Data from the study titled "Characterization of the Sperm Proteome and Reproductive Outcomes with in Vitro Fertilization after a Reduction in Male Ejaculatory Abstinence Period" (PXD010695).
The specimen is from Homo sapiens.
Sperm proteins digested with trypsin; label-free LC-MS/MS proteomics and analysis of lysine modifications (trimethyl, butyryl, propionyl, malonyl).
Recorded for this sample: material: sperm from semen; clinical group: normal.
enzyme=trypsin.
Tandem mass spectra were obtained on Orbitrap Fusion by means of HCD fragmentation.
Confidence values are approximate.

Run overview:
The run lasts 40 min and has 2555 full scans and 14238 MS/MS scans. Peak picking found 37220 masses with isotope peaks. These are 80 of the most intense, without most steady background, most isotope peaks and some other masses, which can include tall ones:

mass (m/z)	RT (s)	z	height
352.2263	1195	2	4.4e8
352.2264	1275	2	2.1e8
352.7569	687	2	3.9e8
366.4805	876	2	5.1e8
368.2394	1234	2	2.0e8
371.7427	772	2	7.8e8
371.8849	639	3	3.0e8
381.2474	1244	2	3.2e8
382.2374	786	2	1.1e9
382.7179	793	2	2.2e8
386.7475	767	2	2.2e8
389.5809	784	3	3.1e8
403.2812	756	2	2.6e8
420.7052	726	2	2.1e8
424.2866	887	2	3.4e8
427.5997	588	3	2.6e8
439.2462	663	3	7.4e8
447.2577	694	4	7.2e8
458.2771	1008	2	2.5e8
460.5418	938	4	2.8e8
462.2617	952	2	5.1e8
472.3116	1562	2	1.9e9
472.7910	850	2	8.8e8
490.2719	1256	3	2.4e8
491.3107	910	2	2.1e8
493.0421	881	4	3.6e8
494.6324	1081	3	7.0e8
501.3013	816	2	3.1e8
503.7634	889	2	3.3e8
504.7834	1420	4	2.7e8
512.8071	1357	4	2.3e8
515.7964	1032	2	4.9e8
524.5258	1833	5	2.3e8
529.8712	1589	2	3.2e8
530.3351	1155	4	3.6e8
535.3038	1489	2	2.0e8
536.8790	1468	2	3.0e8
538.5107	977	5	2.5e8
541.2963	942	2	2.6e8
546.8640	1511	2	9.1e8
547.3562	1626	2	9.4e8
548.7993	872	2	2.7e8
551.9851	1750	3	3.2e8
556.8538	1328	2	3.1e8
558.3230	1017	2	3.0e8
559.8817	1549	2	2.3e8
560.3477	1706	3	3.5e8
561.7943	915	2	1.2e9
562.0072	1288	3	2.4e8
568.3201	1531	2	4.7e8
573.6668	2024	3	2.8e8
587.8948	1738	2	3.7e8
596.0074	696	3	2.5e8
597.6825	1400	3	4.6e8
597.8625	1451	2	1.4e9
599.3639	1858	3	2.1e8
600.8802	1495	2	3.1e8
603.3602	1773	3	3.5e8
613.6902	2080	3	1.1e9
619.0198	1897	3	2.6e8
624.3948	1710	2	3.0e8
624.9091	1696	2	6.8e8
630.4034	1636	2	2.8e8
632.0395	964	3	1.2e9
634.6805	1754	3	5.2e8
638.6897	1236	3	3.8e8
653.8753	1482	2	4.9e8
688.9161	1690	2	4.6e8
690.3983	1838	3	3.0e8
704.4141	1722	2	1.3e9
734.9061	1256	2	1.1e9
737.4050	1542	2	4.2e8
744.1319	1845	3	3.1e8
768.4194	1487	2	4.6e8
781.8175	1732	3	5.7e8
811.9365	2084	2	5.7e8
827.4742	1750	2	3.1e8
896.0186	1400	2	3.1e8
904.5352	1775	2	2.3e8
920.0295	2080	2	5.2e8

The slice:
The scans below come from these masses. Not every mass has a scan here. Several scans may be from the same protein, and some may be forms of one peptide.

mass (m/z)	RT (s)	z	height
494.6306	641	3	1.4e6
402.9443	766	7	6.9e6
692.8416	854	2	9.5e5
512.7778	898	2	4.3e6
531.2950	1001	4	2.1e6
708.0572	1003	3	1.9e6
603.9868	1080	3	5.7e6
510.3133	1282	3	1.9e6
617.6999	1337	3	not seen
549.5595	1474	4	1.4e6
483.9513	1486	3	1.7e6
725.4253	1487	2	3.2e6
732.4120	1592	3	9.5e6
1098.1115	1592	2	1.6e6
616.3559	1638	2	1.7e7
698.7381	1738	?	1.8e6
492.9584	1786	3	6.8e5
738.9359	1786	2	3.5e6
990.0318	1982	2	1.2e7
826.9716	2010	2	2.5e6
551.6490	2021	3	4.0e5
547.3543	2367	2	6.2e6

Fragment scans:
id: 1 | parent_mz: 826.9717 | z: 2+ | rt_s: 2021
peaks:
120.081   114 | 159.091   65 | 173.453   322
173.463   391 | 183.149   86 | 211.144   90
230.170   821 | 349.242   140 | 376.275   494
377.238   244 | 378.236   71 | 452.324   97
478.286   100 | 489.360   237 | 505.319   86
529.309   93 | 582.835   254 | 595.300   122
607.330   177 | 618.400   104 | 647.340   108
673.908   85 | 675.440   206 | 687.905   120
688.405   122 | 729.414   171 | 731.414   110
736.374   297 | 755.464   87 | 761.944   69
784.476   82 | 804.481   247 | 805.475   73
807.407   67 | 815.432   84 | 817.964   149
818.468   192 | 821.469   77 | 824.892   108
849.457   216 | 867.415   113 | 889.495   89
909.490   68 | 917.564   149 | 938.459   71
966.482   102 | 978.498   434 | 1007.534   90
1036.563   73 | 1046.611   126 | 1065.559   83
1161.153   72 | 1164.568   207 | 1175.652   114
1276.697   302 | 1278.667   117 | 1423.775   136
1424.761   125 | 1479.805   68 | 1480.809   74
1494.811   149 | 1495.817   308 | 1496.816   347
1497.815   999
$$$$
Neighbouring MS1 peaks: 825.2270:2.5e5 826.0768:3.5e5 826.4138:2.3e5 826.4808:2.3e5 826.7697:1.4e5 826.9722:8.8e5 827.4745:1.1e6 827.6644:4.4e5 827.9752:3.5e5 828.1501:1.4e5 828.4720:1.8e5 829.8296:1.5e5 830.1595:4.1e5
Peptide matches: {"(+229.16)-FTEEIEWLK(+229.16)": "firm, 99%"}
Source protein: Ropporin-1B (ROPN1B, Q9BZX4) (or a close relative)
Peak assignments: imm(F) at 120.081; imm(W) at 159.091; whole tag at 230.170; a1+ at 349.242; y1+ at 376.275; b1+ at 377.238; b2+ at 478.286; y2+ at 489.360; b3+ at 607.330; y3+ at 675.440; b4+ at 736.374; y4+ at 804.481; parent-H2O++ at 817.964; parent-H2O++ 13C at 818.468; b5+ at 849.457; y5+ at 917.564; b6+ at 978.498; y6+ at 1046.611; b7+ at 1164.568; y7+ at 1175.652; y8+ at 1276.697

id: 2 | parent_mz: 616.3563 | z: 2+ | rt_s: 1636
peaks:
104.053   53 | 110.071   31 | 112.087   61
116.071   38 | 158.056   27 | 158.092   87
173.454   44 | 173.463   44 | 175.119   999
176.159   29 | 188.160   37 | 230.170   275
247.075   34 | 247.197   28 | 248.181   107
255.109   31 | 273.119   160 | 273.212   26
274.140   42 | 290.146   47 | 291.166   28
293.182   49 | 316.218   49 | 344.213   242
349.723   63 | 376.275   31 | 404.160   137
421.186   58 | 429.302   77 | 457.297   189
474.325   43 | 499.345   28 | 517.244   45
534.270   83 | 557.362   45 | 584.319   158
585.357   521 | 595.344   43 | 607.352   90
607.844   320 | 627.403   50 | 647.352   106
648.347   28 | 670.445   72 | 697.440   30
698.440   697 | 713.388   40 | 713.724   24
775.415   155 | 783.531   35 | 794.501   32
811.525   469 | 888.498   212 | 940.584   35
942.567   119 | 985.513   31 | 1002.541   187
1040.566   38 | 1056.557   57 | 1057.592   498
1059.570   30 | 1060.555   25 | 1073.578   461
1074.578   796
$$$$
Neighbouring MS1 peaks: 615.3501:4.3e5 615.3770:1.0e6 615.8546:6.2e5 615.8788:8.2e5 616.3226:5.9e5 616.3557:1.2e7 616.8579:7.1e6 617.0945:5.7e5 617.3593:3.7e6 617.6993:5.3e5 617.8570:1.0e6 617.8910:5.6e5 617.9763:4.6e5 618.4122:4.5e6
Peptide matches: {"(+229.16)-NLQLLMDR": "firm, 99%"}
Source protein: Eukaryotic translation initiation factor 3 subunit H (EIF3H, O15372)
Peak assignments: imm(M) at 104.053; imm(R-NH3) at 112.087; y1-NH3+ at 158.092; y1+ at 175.119; whole tag at 230.170; MD internal at 247.075; y2-NH3+ at 273.119; y2+ at 290.146; a1+ at 316.218; b1+ at 344.213; y3-NH3+ at 404.160; y3+ at 421.186; a2+ at 429.302; b2+ at 457.297; y4-NH3+ at 517.244; y4+ at 534.270; a3+ at 557.362; b3+ at 585.357; parent-H2O++ at 607.352; parent-NH3++ at 607.844; y5+ at 647.352; a4+ at 670.445; b4+ at 698.440; y6+ at 775.415; a5+ at 783.531; b5-NH3+ at 794.501; b5+ at 811.525; y7+ at 888.498; b6+ at 942.567; b7-NH3+ at 1040.566; b7+ at 1057.592

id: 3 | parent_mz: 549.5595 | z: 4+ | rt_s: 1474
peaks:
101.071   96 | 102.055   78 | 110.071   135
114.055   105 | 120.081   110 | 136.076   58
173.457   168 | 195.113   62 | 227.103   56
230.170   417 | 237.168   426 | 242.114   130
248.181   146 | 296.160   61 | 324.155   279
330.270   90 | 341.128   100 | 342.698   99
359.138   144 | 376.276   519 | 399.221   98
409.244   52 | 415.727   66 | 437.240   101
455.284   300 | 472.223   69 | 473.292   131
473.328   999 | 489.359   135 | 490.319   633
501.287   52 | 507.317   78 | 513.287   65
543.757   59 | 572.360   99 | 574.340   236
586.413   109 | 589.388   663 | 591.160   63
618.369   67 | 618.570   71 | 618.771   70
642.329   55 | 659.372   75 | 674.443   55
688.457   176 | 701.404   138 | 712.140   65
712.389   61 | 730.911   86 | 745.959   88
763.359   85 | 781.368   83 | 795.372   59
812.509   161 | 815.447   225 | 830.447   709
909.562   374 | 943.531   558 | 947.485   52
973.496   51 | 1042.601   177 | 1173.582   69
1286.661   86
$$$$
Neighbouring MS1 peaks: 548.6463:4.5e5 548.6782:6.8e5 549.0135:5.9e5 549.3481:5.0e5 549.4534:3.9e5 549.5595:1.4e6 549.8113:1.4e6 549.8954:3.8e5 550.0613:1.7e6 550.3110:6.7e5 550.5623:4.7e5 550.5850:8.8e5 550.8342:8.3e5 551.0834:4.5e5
Peptide matches: {"(+42.01)-AQTDK(+229.16)PTC(+57.02)IPPELPK(+229.16)": "firm, 99%"}
Source protein: Ropporin-1B (ROPN1B, Q9BZX4) (or a close relative)
Peak assignments: imm(Q) at 101.071; imm(E) at 102.055; b1+ at 114.055; whole tag at 230.170; y2++ at 237.168; b2+ at 242.114; PPE internal at 324.155; PTC(+57.02)-H2O internal at 341.128; PTC(+57.02) internal at 359.138; y1+ at 376.276; b5-H2O++ at 399.221; IPPE internal at 437.240; y6++ at 455.284; PTC(+57.02)I internal at 472.223; y2+ at 473.328; TDK(+229.16) internal at 574.340; y3+ at 586.413; y5+ at 812.509; b5+ at 815.447; y6+ at 909.562; b8+ at 1173.582; b9+ at 1286.661

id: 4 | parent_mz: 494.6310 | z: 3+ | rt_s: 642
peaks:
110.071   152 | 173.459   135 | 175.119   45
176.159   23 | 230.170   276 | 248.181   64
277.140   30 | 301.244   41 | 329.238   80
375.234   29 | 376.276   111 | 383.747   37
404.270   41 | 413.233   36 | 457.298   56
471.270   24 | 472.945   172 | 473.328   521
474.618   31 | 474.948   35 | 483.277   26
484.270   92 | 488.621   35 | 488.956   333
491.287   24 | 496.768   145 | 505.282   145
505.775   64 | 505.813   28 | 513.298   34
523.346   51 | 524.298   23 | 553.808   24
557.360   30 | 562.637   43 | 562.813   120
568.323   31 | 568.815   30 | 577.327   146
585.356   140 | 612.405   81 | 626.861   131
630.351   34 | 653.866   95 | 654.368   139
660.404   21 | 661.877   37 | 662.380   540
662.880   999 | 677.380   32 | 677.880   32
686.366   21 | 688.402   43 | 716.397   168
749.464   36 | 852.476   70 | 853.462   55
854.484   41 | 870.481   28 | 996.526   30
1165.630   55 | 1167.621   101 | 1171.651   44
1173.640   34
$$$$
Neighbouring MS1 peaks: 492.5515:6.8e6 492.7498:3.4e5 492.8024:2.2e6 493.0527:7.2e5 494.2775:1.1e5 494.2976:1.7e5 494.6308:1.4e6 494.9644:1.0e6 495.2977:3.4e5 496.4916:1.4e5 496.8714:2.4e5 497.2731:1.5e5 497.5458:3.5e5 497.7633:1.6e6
Peptide matches: {"(+229.16)-VQQMHRPK(+229.16)": "firm, 99%"}
Source protein: Ataxin-3 (ATXN3, P54252)
Peak assignments: imm(H) at 110.071; whole tag at 230.170; a1+ at 301.244; b1+ at 329.238; y4-NH3++ at 375.234; y1+ at 376.276; y4++ at 383.747; b2+ at 457.298; y2+ at 473.328; parent-NH3+++ at 488.956; b6-NH3++ at 496.768; b6++ at 505.282; y6++ at 513.298; b7++ at 553.808; a3+ at 557.360; y7-NH3++ at 568.815; y7++ at 577.327; b3+ at 585.356; y3-NH3+ at 612.405; a4+ at 688.402; b4+ at 716.397; y4-NH3+ at 749.464; b5+ at 853.462

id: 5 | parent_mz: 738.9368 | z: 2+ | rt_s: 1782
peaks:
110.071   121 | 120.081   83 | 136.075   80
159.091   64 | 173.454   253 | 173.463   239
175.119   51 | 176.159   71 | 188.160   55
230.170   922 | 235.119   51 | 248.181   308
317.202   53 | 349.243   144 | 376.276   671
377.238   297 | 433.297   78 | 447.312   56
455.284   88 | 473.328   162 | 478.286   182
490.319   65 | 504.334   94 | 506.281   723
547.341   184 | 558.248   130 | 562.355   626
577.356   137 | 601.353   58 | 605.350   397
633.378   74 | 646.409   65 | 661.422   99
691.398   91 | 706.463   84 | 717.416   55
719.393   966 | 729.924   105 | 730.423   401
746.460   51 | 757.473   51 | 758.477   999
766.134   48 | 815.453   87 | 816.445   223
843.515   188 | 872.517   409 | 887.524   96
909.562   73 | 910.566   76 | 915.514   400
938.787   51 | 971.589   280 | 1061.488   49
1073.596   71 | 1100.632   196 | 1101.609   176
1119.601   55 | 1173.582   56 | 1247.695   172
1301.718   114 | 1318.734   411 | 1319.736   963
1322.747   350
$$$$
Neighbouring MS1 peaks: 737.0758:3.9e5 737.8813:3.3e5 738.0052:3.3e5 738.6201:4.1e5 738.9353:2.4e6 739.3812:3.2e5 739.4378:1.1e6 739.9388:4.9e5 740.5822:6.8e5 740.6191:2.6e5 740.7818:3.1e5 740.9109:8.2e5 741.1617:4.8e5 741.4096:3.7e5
Peptide matches: {"(+229.16)-FEVNPVWK(+229.16)": "firm, 99%"}
Source protein: CTP synthase 1 (CTPS1, P17812)
Peak assignments: imm(F) at 120.081; imm(W) at 159.091; whole tag at 230.170; a1+ at 349.243; y1+ at 376.276; b1+ at 377.238; a2+ at 478.286; b2+ at 506.281; y2+ at 562.355; a3+ at 577.356; b3+ at 605.350; y3+ at 661.422; a4+ at 691.398; b4+ at 719.393; parent-H2O++ at 729.924; parent-NH3++ at 730.423; y4+ at 758.477; b5+ at 816.445; y5+ at 872.517; a6+ at 887.524; b6+ at 915.514; y6+ at 971.589; y7+ at 1100.632

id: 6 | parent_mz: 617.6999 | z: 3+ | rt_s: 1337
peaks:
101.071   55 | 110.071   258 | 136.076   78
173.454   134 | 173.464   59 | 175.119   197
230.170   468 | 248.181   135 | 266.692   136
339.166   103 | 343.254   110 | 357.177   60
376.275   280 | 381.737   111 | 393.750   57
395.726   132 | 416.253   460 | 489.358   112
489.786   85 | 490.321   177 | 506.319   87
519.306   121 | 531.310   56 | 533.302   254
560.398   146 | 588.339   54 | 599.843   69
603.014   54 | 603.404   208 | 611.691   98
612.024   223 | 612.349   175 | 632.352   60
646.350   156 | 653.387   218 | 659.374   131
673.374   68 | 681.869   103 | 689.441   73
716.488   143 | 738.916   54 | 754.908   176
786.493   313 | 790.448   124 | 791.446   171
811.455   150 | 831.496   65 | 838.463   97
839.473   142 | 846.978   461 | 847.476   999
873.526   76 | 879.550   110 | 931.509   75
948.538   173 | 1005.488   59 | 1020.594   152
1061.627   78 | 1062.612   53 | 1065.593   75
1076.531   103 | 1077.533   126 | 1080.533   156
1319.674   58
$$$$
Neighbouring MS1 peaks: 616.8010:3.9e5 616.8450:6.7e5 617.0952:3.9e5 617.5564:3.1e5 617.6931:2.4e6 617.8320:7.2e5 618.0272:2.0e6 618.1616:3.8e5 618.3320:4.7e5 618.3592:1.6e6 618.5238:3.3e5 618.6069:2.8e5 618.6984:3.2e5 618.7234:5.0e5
Peptide matches: {"(+229.16)-EK(+229.16)DFSPEALK(+229.16)": "firm, 99%"}
Source protein: Eukaryotic translation initiation factor 3 subunit H (EIF3H, O15372)
Peak assignments: whole tag at 230.170; y1+ at 376.275; y5++ at 393.750; b3++ at 416.253; y2+ at 489.358; b4++ at 489.786; b5++ at 533.302; y3+ at 560.398; parent-H2O+++ at 611.691; parent-NH3+++ at 612.024; b7++ at 646.350; b8++ at 681.869; y4+ at 689.441; y5+ at 786.493; b3+ at 831.496; y6+ at 873.526; y7+ at 1020.594; b5+ at 1065.593

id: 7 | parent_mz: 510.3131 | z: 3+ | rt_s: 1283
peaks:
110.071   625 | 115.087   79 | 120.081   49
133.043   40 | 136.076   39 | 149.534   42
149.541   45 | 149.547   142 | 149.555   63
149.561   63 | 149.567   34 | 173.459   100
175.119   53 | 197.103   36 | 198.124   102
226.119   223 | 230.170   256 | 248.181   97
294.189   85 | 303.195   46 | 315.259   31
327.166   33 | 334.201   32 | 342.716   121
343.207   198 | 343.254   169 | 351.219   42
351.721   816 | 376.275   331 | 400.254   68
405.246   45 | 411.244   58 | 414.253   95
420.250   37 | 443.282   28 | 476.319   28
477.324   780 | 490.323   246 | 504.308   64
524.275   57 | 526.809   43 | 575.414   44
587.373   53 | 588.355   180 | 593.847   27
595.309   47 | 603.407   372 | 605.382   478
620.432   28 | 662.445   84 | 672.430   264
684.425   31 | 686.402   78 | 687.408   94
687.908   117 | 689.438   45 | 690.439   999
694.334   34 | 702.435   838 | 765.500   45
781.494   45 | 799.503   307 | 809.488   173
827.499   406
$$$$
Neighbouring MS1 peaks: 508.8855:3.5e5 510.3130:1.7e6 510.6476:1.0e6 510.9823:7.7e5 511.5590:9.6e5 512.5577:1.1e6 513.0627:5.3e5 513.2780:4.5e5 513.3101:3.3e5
Peptide matches: {"(+229.16)-LFLSHPQTK(+229.16)": "firm, 99%"}
Source protein: Hemoglobin subunit zeta (HBZ, P02008) (or a close relative)
Peak assignments: imm(H) at 110.071; imm(F) at 120.081; PQ-CO internal at 198.124; PQ internal at 226.119; whole tag at 230.170; y3-H2O++ at 294.189; y3++ at 303.195; a1+ at 315.259; PQT internal at 327.166; y4-H2O++ at 342.716; y4-NH3++ at 343.207; b1+ at 343.254; y4++ at 351.721; y1+ at 376.275; b5-H2O++ at 405.246; y5-H2O++ at 411.244; b5++ at 414.253; y5++ at 420.250; y2+ at 477.324; b2+ at 490.323; parent-H2O+++ at 504.308; b7++ at 526.809; a3+ at 575.414; y3-H2O+ at 587.373; y3-NH3+ at 588.355; y8++ at 593.847; b3+ at 603.407; y3+ at 605.382; a4+ at 662.445; b4-H2O+ at 672.430; y4-H2O+ at 684.425; b4+ at 690.439; y4+ at 702.435; a5+ at 799.503; b5-H2O+ at 809.488; b5+ at 827.499

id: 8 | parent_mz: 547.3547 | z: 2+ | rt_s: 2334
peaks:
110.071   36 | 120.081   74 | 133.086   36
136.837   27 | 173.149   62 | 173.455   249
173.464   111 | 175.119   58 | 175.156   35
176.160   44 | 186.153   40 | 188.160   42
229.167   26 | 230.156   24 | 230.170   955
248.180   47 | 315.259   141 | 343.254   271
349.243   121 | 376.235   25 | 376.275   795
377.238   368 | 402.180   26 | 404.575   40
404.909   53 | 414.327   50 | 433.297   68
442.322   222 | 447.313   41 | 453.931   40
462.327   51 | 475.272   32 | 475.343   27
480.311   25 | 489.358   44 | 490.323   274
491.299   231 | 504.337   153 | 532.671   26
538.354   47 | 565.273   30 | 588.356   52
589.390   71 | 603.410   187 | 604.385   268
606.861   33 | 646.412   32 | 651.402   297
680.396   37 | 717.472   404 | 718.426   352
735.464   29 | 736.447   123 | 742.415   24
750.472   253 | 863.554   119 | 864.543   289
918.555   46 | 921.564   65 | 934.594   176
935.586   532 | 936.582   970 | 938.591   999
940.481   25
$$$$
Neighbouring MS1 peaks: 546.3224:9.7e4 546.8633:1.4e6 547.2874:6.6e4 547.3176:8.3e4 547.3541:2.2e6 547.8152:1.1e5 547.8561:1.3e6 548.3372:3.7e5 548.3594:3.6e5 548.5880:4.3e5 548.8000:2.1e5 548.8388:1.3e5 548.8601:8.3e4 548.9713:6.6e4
Peptide matches: unidentified

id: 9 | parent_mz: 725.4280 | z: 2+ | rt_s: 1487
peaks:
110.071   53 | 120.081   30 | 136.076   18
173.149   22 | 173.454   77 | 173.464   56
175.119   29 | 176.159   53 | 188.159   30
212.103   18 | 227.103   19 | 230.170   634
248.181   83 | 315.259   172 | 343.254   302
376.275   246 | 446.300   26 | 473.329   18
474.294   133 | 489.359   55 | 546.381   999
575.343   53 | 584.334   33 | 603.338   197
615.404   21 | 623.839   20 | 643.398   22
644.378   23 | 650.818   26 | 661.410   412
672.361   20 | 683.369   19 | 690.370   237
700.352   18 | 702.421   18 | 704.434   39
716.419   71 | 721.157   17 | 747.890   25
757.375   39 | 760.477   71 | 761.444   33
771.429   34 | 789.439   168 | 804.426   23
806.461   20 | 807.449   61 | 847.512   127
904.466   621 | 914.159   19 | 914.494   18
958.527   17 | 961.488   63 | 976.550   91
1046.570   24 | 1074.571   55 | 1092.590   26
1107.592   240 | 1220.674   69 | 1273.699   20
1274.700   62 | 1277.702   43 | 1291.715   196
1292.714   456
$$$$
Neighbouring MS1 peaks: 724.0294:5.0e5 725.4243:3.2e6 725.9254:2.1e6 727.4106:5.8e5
Peptide matches: {"(+229.16)-IMESVN(+0.98)GLK(+229.16)": "firm, 99%"}
Source protein: Superkiller complex protein 2 (SKIC2, Q15477)
Peak assignments: whole tag at 230.170; a1+ at 315.259; b1+ at 343.254; y1+ at 376.275; a2+ at 446.300; b2+ at 474.294; y2+ at 489.359; y3+ at 546.381; a3+ at 575.343; b3+ at 603.338; y4-H2O+ at 643.398; y4-NH3+ at 644.378; y4+ at 661.410; b4-H2O+ at 672.361; b4+ at 690.370; parent-H2O++ at 716.419; y5+ at 760.477; a5+ at 761.444; b5-H2O+ at 771.429; b5+ at 789.439; y6+ at 847.512; b6+ at 904.466; b7+ at 961.488; y7+ at 976.550; a8+ at 1046.570; b8+ at 1074.571; y8+ at 1107.592

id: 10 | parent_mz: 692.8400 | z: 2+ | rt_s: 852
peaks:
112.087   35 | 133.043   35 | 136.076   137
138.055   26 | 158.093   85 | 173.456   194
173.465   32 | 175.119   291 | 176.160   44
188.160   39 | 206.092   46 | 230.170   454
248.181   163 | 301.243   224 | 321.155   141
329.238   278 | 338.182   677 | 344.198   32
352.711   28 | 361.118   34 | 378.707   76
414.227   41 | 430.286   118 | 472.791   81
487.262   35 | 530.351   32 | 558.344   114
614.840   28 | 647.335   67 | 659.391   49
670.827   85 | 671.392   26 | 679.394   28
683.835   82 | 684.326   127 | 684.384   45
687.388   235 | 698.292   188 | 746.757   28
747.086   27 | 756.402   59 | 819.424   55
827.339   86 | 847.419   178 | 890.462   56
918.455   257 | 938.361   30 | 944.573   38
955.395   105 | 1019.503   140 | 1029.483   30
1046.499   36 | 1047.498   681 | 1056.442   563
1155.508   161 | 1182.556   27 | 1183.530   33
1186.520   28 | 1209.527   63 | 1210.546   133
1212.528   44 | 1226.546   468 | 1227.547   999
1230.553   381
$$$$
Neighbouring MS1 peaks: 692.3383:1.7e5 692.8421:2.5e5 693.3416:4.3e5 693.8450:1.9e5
Peptide matches: {"(+229.16)-VTQEC(+57.02)AEYR": "firm, 99%"}
Source protein: Envoplakin (EVPL, Q92817)
Peak assignments: imm(R-NH3) at 112.087; imm(C(cam)) at 133.043; imm(Y) at 136.076; y1-NH3+ at 158.093; y1+ at 175.119; whole tag at 230.170; a1+ at 301.243; y2-NH3+ at 321.155; b1+ at 329.238; y2+ at 338.182; EC(+57.02)A internal at 361.118; b2+ at 430.286; a3+ at 530.351; b3+ at 558.344; a4+ at 659.391; parent-H2O++ at 683.835; parent-NH3++ at 684.326; b4+ at 687.388; y5+ at 698.292; a5+ at 819.424; y6+ at 827.339; b5+ at 847.419; a6+ at 890.462; b6+ at 918.455; y7-NH3+ at 938.361; y7+ at 955.395; a7+ at 1019.503; b7-H2O+ at 1029.483; b7+ at 1047.498; y8+ at 1056.442

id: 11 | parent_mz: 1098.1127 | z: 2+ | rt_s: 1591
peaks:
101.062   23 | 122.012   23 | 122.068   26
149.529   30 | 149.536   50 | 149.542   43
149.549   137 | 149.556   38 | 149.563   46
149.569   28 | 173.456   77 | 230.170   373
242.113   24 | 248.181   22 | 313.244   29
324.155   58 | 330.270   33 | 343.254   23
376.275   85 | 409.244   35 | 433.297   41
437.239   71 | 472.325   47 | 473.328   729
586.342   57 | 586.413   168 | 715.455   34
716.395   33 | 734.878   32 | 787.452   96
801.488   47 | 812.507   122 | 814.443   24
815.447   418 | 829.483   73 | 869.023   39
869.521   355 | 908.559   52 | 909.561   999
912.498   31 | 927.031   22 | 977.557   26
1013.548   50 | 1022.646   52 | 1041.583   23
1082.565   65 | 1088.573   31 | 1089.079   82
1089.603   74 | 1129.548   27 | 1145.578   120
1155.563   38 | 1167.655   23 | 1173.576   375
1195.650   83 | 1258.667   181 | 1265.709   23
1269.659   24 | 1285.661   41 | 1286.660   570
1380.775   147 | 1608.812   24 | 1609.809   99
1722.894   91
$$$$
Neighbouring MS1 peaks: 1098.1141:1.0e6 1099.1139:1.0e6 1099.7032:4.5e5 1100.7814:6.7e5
The same neutral mass as scan 3, at another charge, but 2 min later. Recurring here: scan 3's b5+, b8+, b9+, y1+, y2+, y3+, y5+ and y6+.
Peptide matches: {"(+42.01)-AQTDK(+229.16)PTC(+57.02)IPPELPK(+229.16)": "firm, 99%"}
Source protein: Ropporin-1B (ROPN1B, Q9BZX4) (or a close relative)
Peak assignments: whole tag at 230.170; b2+ at 242.113; PPE internal at 324.155; y1+ at 376.275; IPPE internal at 437.239; y2+ at 473.328; y3+ at 586.413; y4+ at 715.455; K(+229.16)PTC(+57.02) internal at 716.395; a5+ at 787.452; y5+ at 812.507; b5+ at 815.447; y11++ at 869.521; y6+ at 909.561; b6+ at 912.498; y12++ at 927.031; y13++ at 977.557; b7+ at 1013.548; y7+ at 1022.646; y14++ at 1041.583; parent-NH3++ at 1089.603; a8+ at 1145.578; b8-H2O+ at 1155.563; b8+ at 1173.576; a9+ at 1258.667; y9-H2O+ at 1265.709; b9+ at 1286.660; y10+ at 1380.775; b12+ at 1609.809; b13+ at 1722.894

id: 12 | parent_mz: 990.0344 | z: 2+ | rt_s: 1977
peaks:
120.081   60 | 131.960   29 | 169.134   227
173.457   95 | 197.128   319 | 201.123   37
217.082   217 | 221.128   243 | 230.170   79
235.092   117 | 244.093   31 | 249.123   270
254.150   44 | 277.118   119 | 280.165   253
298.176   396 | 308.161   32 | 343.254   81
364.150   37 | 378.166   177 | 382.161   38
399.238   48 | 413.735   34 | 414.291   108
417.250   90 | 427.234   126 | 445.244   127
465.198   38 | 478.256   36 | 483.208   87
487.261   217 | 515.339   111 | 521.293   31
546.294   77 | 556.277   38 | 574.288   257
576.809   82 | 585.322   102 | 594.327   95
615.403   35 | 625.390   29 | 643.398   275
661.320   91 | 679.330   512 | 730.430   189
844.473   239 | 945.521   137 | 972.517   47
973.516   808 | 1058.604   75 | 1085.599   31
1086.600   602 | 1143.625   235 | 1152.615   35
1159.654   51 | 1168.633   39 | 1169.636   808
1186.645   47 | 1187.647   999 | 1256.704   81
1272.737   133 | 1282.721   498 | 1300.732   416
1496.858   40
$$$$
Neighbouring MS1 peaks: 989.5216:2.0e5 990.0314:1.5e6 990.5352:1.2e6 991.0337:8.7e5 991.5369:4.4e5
Peptide matches: no reliable match

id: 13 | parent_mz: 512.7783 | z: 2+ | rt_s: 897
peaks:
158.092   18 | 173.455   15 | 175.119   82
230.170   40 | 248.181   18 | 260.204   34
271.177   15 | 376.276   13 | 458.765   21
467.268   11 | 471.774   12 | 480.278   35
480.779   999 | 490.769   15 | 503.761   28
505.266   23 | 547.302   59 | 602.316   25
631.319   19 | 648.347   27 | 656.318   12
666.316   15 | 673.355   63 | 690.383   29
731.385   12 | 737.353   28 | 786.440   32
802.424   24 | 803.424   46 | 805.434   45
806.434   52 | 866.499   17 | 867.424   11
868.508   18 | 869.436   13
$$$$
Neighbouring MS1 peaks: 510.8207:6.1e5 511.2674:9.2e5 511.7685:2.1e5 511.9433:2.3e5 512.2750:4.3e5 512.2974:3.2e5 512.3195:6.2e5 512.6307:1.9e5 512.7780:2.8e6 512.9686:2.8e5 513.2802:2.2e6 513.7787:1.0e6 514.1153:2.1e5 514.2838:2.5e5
Peptide matches: {"(+229.16)-M(+15.99)TGMALR": "good, 90%"}
Source protein: Mitochondrial dicarboxylate carrier (SLC25A10, Q9UBX3)
Peak assignments: y1-NH3+ at 158.092; y1+ at 175.119; whole tag at 230.170; y2-NH3+ at 271.177; parent-CH4SO++ at 480.779; y5+ at 547.302; b4-CH4SO+ at 602.316; y6-NH3+ at 631.319; y6+ at 648.347; b4+ at 666.316; b5-CH4SO+ at 673.355; b5+ at 737.353; b6-CH4SO+ at 786.440

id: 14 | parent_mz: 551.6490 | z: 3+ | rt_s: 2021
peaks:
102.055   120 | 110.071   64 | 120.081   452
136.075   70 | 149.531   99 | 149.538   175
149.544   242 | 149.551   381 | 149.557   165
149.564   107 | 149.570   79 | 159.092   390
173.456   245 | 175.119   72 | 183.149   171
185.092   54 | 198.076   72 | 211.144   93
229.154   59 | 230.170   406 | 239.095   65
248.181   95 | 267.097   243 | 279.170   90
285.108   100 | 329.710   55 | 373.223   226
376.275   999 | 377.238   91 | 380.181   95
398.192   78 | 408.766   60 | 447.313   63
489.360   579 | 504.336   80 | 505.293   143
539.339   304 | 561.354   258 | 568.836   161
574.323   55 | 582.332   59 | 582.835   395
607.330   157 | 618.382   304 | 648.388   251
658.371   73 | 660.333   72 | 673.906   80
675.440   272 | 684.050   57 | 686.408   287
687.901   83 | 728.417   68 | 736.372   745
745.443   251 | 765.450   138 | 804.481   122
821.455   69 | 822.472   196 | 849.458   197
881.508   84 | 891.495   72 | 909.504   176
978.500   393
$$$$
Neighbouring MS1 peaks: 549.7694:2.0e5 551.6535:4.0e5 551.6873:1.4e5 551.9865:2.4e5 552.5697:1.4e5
The same neutral mass as scan 1, at another charge and at about the same time. Shared peaks include that scan's b3+, b4+, b5+, b6+, y1+, y2+, y3+ and y4+.
Peptide matches: {"(+229.16)-FTEEIEWLK(+229.16)": "firm, 99%"}
Source protein: Ropporin-1B (ROPN1B, Q9BZX4) (or a close relative)
Peak assignments: imm(E) at 102.055; imm(F) at 120.081; imm(W) at 159.092; whole tag at 230.170; y3-NH3++ at 329.710; y1+ at 376.275; b1+ at 377.238; y2+ at 489.360; b3+ at 607.330; y3+ at 675.440; b4+ at 736.372; y4+ at 804.481; a5+ at 821.455; b5+ at 849.458; b6+ at 978.500

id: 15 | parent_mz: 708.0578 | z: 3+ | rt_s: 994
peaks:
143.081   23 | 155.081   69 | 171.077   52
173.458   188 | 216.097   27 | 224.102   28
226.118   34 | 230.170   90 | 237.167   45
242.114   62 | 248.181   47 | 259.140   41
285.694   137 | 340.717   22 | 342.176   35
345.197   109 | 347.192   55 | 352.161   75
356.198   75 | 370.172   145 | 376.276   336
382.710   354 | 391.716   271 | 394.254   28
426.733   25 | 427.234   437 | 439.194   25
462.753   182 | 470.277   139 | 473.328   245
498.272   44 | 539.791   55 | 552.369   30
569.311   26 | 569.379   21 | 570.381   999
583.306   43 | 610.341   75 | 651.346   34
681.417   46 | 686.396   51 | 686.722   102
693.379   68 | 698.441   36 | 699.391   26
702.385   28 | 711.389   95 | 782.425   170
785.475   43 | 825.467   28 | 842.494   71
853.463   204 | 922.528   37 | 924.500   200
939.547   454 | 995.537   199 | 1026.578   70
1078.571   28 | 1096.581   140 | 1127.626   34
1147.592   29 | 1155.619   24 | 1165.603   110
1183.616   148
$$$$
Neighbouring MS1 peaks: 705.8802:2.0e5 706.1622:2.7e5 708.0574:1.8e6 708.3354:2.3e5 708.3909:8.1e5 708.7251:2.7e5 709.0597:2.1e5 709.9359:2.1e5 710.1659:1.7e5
Peptide matches: {"(+229.16)-DPPATAAAATSPGSQPPK(+229.16)": "firm, 99%"}
Source protein: Mitochondrial pyruvate carrier 1-like protein (MPC1L, P0DKB6)
Peak assignments: AA internal at 143.081; PG internal at 155.081; SQ internal at 216.097; SPG-H2O internal at 224.102; QP internal at 226.118; whole tag at 230.170; y2++ at 237.167; SPG internal at 242.114; y3++ at 285.694; b1+ at 345.197; PGSQ internal at 370.172; y1+ at 376.276; y7++ at 470.277; y2+ at 473.328; y3-H2O+ at 552.369; y3+ at 570.381; b4+ at 610.341; y4-NH3+ at 681.417; b5-H2O+ at 693.379; y4+ at 698.441; parent-NH3+++ at 702.385; b5+ at 711.389; b6+ at 782.425; y5+ at 785.475; y6-NH3+ at 825.467; y6+ at 842.494; b7+ at 853.463; y7-NH3+ at 922.528; b8+ at 924.500; y7+ at 939.547; b9+ at 995.537; y8+ at 1026.578; b10-H2O+ at 1078.571; b10+ at 1096.581; y9+ at 1127.626; a11+ at 1155.619; b11-H2O+ at 1165.603; b11+ at 1183.616

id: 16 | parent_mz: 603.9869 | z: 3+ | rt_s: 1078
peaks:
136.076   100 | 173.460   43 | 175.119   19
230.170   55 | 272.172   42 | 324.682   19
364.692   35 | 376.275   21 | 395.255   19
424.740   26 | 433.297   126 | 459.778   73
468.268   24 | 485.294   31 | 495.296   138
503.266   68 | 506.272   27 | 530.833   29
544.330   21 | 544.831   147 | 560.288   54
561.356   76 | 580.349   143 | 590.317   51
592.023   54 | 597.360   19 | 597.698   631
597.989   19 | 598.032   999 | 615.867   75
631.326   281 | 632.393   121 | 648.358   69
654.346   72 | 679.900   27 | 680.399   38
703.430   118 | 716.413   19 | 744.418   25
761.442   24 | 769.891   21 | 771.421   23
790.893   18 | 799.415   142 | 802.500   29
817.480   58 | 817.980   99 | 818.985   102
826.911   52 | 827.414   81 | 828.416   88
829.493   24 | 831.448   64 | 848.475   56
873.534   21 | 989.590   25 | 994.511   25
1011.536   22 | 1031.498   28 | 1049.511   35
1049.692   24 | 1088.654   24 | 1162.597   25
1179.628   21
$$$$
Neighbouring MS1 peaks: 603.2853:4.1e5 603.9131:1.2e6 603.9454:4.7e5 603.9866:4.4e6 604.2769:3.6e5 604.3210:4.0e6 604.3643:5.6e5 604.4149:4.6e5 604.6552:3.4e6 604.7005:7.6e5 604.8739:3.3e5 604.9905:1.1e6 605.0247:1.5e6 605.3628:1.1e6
Peptide matches: {"(+229.16)-GTDGAPAYSIYGRPR": "firm, 99%"}
Source protein: Ciliary microtubule associated protein 1B (CIMAP1B, A8MYP8)
Peak assignments: imm(Y) at 136.076; y1+ at 175.119; whole tag at 230.170; y2+ at 272.172; y5++ at 324.682; y7++ at 424.740; y4-NH3+ at 468.268; y4+ at 485.294; b3+ at 503.266; y8++ at 506.272; b4+ at 560.288; y10++ at 590.317; parent-H2O+++ at 597.989; b5+ at 631.326; y5+ at 648.358; y12++ at 654.346; y6-NH3+ at 744.418; y6+ at 761.442; b13++ at 769.891; a7+ at 771.421; b7+ at 799.415; y7-NH3+ at 831.448; y7+ at 848.475; y8-NH3+ at 994.511; y8+ at 1011.536; b9-H2O+ at 1031.498; b9+ at 1049.511; b10+ at 1162.597; y10+ at 1179.628

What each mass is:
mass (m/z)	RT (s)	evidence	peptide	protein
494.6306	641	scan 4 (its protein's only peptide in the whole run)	(+229.16)-VQQMHRPK(+229.16)	ATXN3 (rests on one peptide)
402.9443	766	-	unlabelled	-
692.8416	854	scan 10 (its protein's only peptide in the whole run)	(+229.16)-VTQEC(+57.02)AEYR	EVPL (rests on one peptide)
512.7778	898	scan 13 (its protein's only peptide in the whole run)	(+229.16)-M(+15.99)TGMALR	SLC25A10 (rests on one peptide)
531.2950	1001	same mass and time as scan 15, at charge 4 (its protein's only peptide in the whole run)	(+229.16)-DPPATAAAATSPGSQPPK(+229.16)	MPC1L (rests on one peptide)
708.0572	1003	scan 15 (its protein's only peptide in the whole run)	(+229.16)-DPPATAAAATSPGSQPPK(+229.16)	MPC1L (rests on one peptide)
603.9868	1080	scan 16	(+229.16)-GTDGAPAYSIYGRPR	CIMAP1B
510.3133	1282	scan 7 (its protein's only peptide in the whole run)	(+229.16)-LFLSHPQTK(+229.16)	HBZ (or a close relative) (rests on one peptide)
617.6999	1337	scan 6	(+229.16)-EK(+229.16)DFSPEALK(+229.16)	EIF3H
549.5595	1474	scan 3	(+42.01)-AQTDK(+229.16)PTC(+57.02)IPPELPK(+229.16)	ROPN1B (or a close relative)
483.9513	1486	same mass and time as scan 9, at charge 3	(+229.16)-IMESVN(+0.98)GLK(+229.16)	SKIC2
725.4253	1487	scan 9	(+229.16)-IMESVN(+0.98)GLK(+229.16)	SKIC2
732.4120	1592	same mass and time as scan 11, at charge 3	(+42.01)-AQTDK(+229.16)PTC(+57.02)IPPELPK(+229.16)	ROPN1B (or a close relative)
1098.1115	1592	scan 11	(+42.01)-AQTDK(+229.16)PTC(+57.02)IPPELPK(+229.16)	ROPN1B (or a close relative)
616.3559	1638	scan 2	(+229.16)-NLQLLMDR	EIF3H
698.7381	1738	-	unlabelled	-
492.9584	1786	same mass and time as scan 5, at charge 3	(+229.16)-FEVNPVWK(+229.16)	CTPS1
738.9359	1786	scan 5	(+229.16)-FEVNPVWK(+229.16)	CTPS1
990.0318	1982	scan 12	unlabelled	-
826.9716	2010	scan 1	(+229.16)-FTEEIEWLK(+229.16)	ROPN1B (or a close relative)
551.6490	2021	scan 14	(+229.16)-FTEEIEWLK(+229.16)	ROPN1B (or a close relative)
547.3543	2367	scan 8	unlabelled	-

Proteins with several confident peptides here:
- Scans 1, 3, 11 and 14: 2 peptides of Ropporin-1B (ROPN1B, Q9BZX4). These scans cover residues 2-16 and 113-121 of its 212 residues. Each could also come from a close relative.
- Scans 2 and 6: 2 peptides of Eukaryotic translation initiation factor 3 subunit H (EIF3H, O15372). These scans cover residues 179-188 and 242-249 of its 352 residues.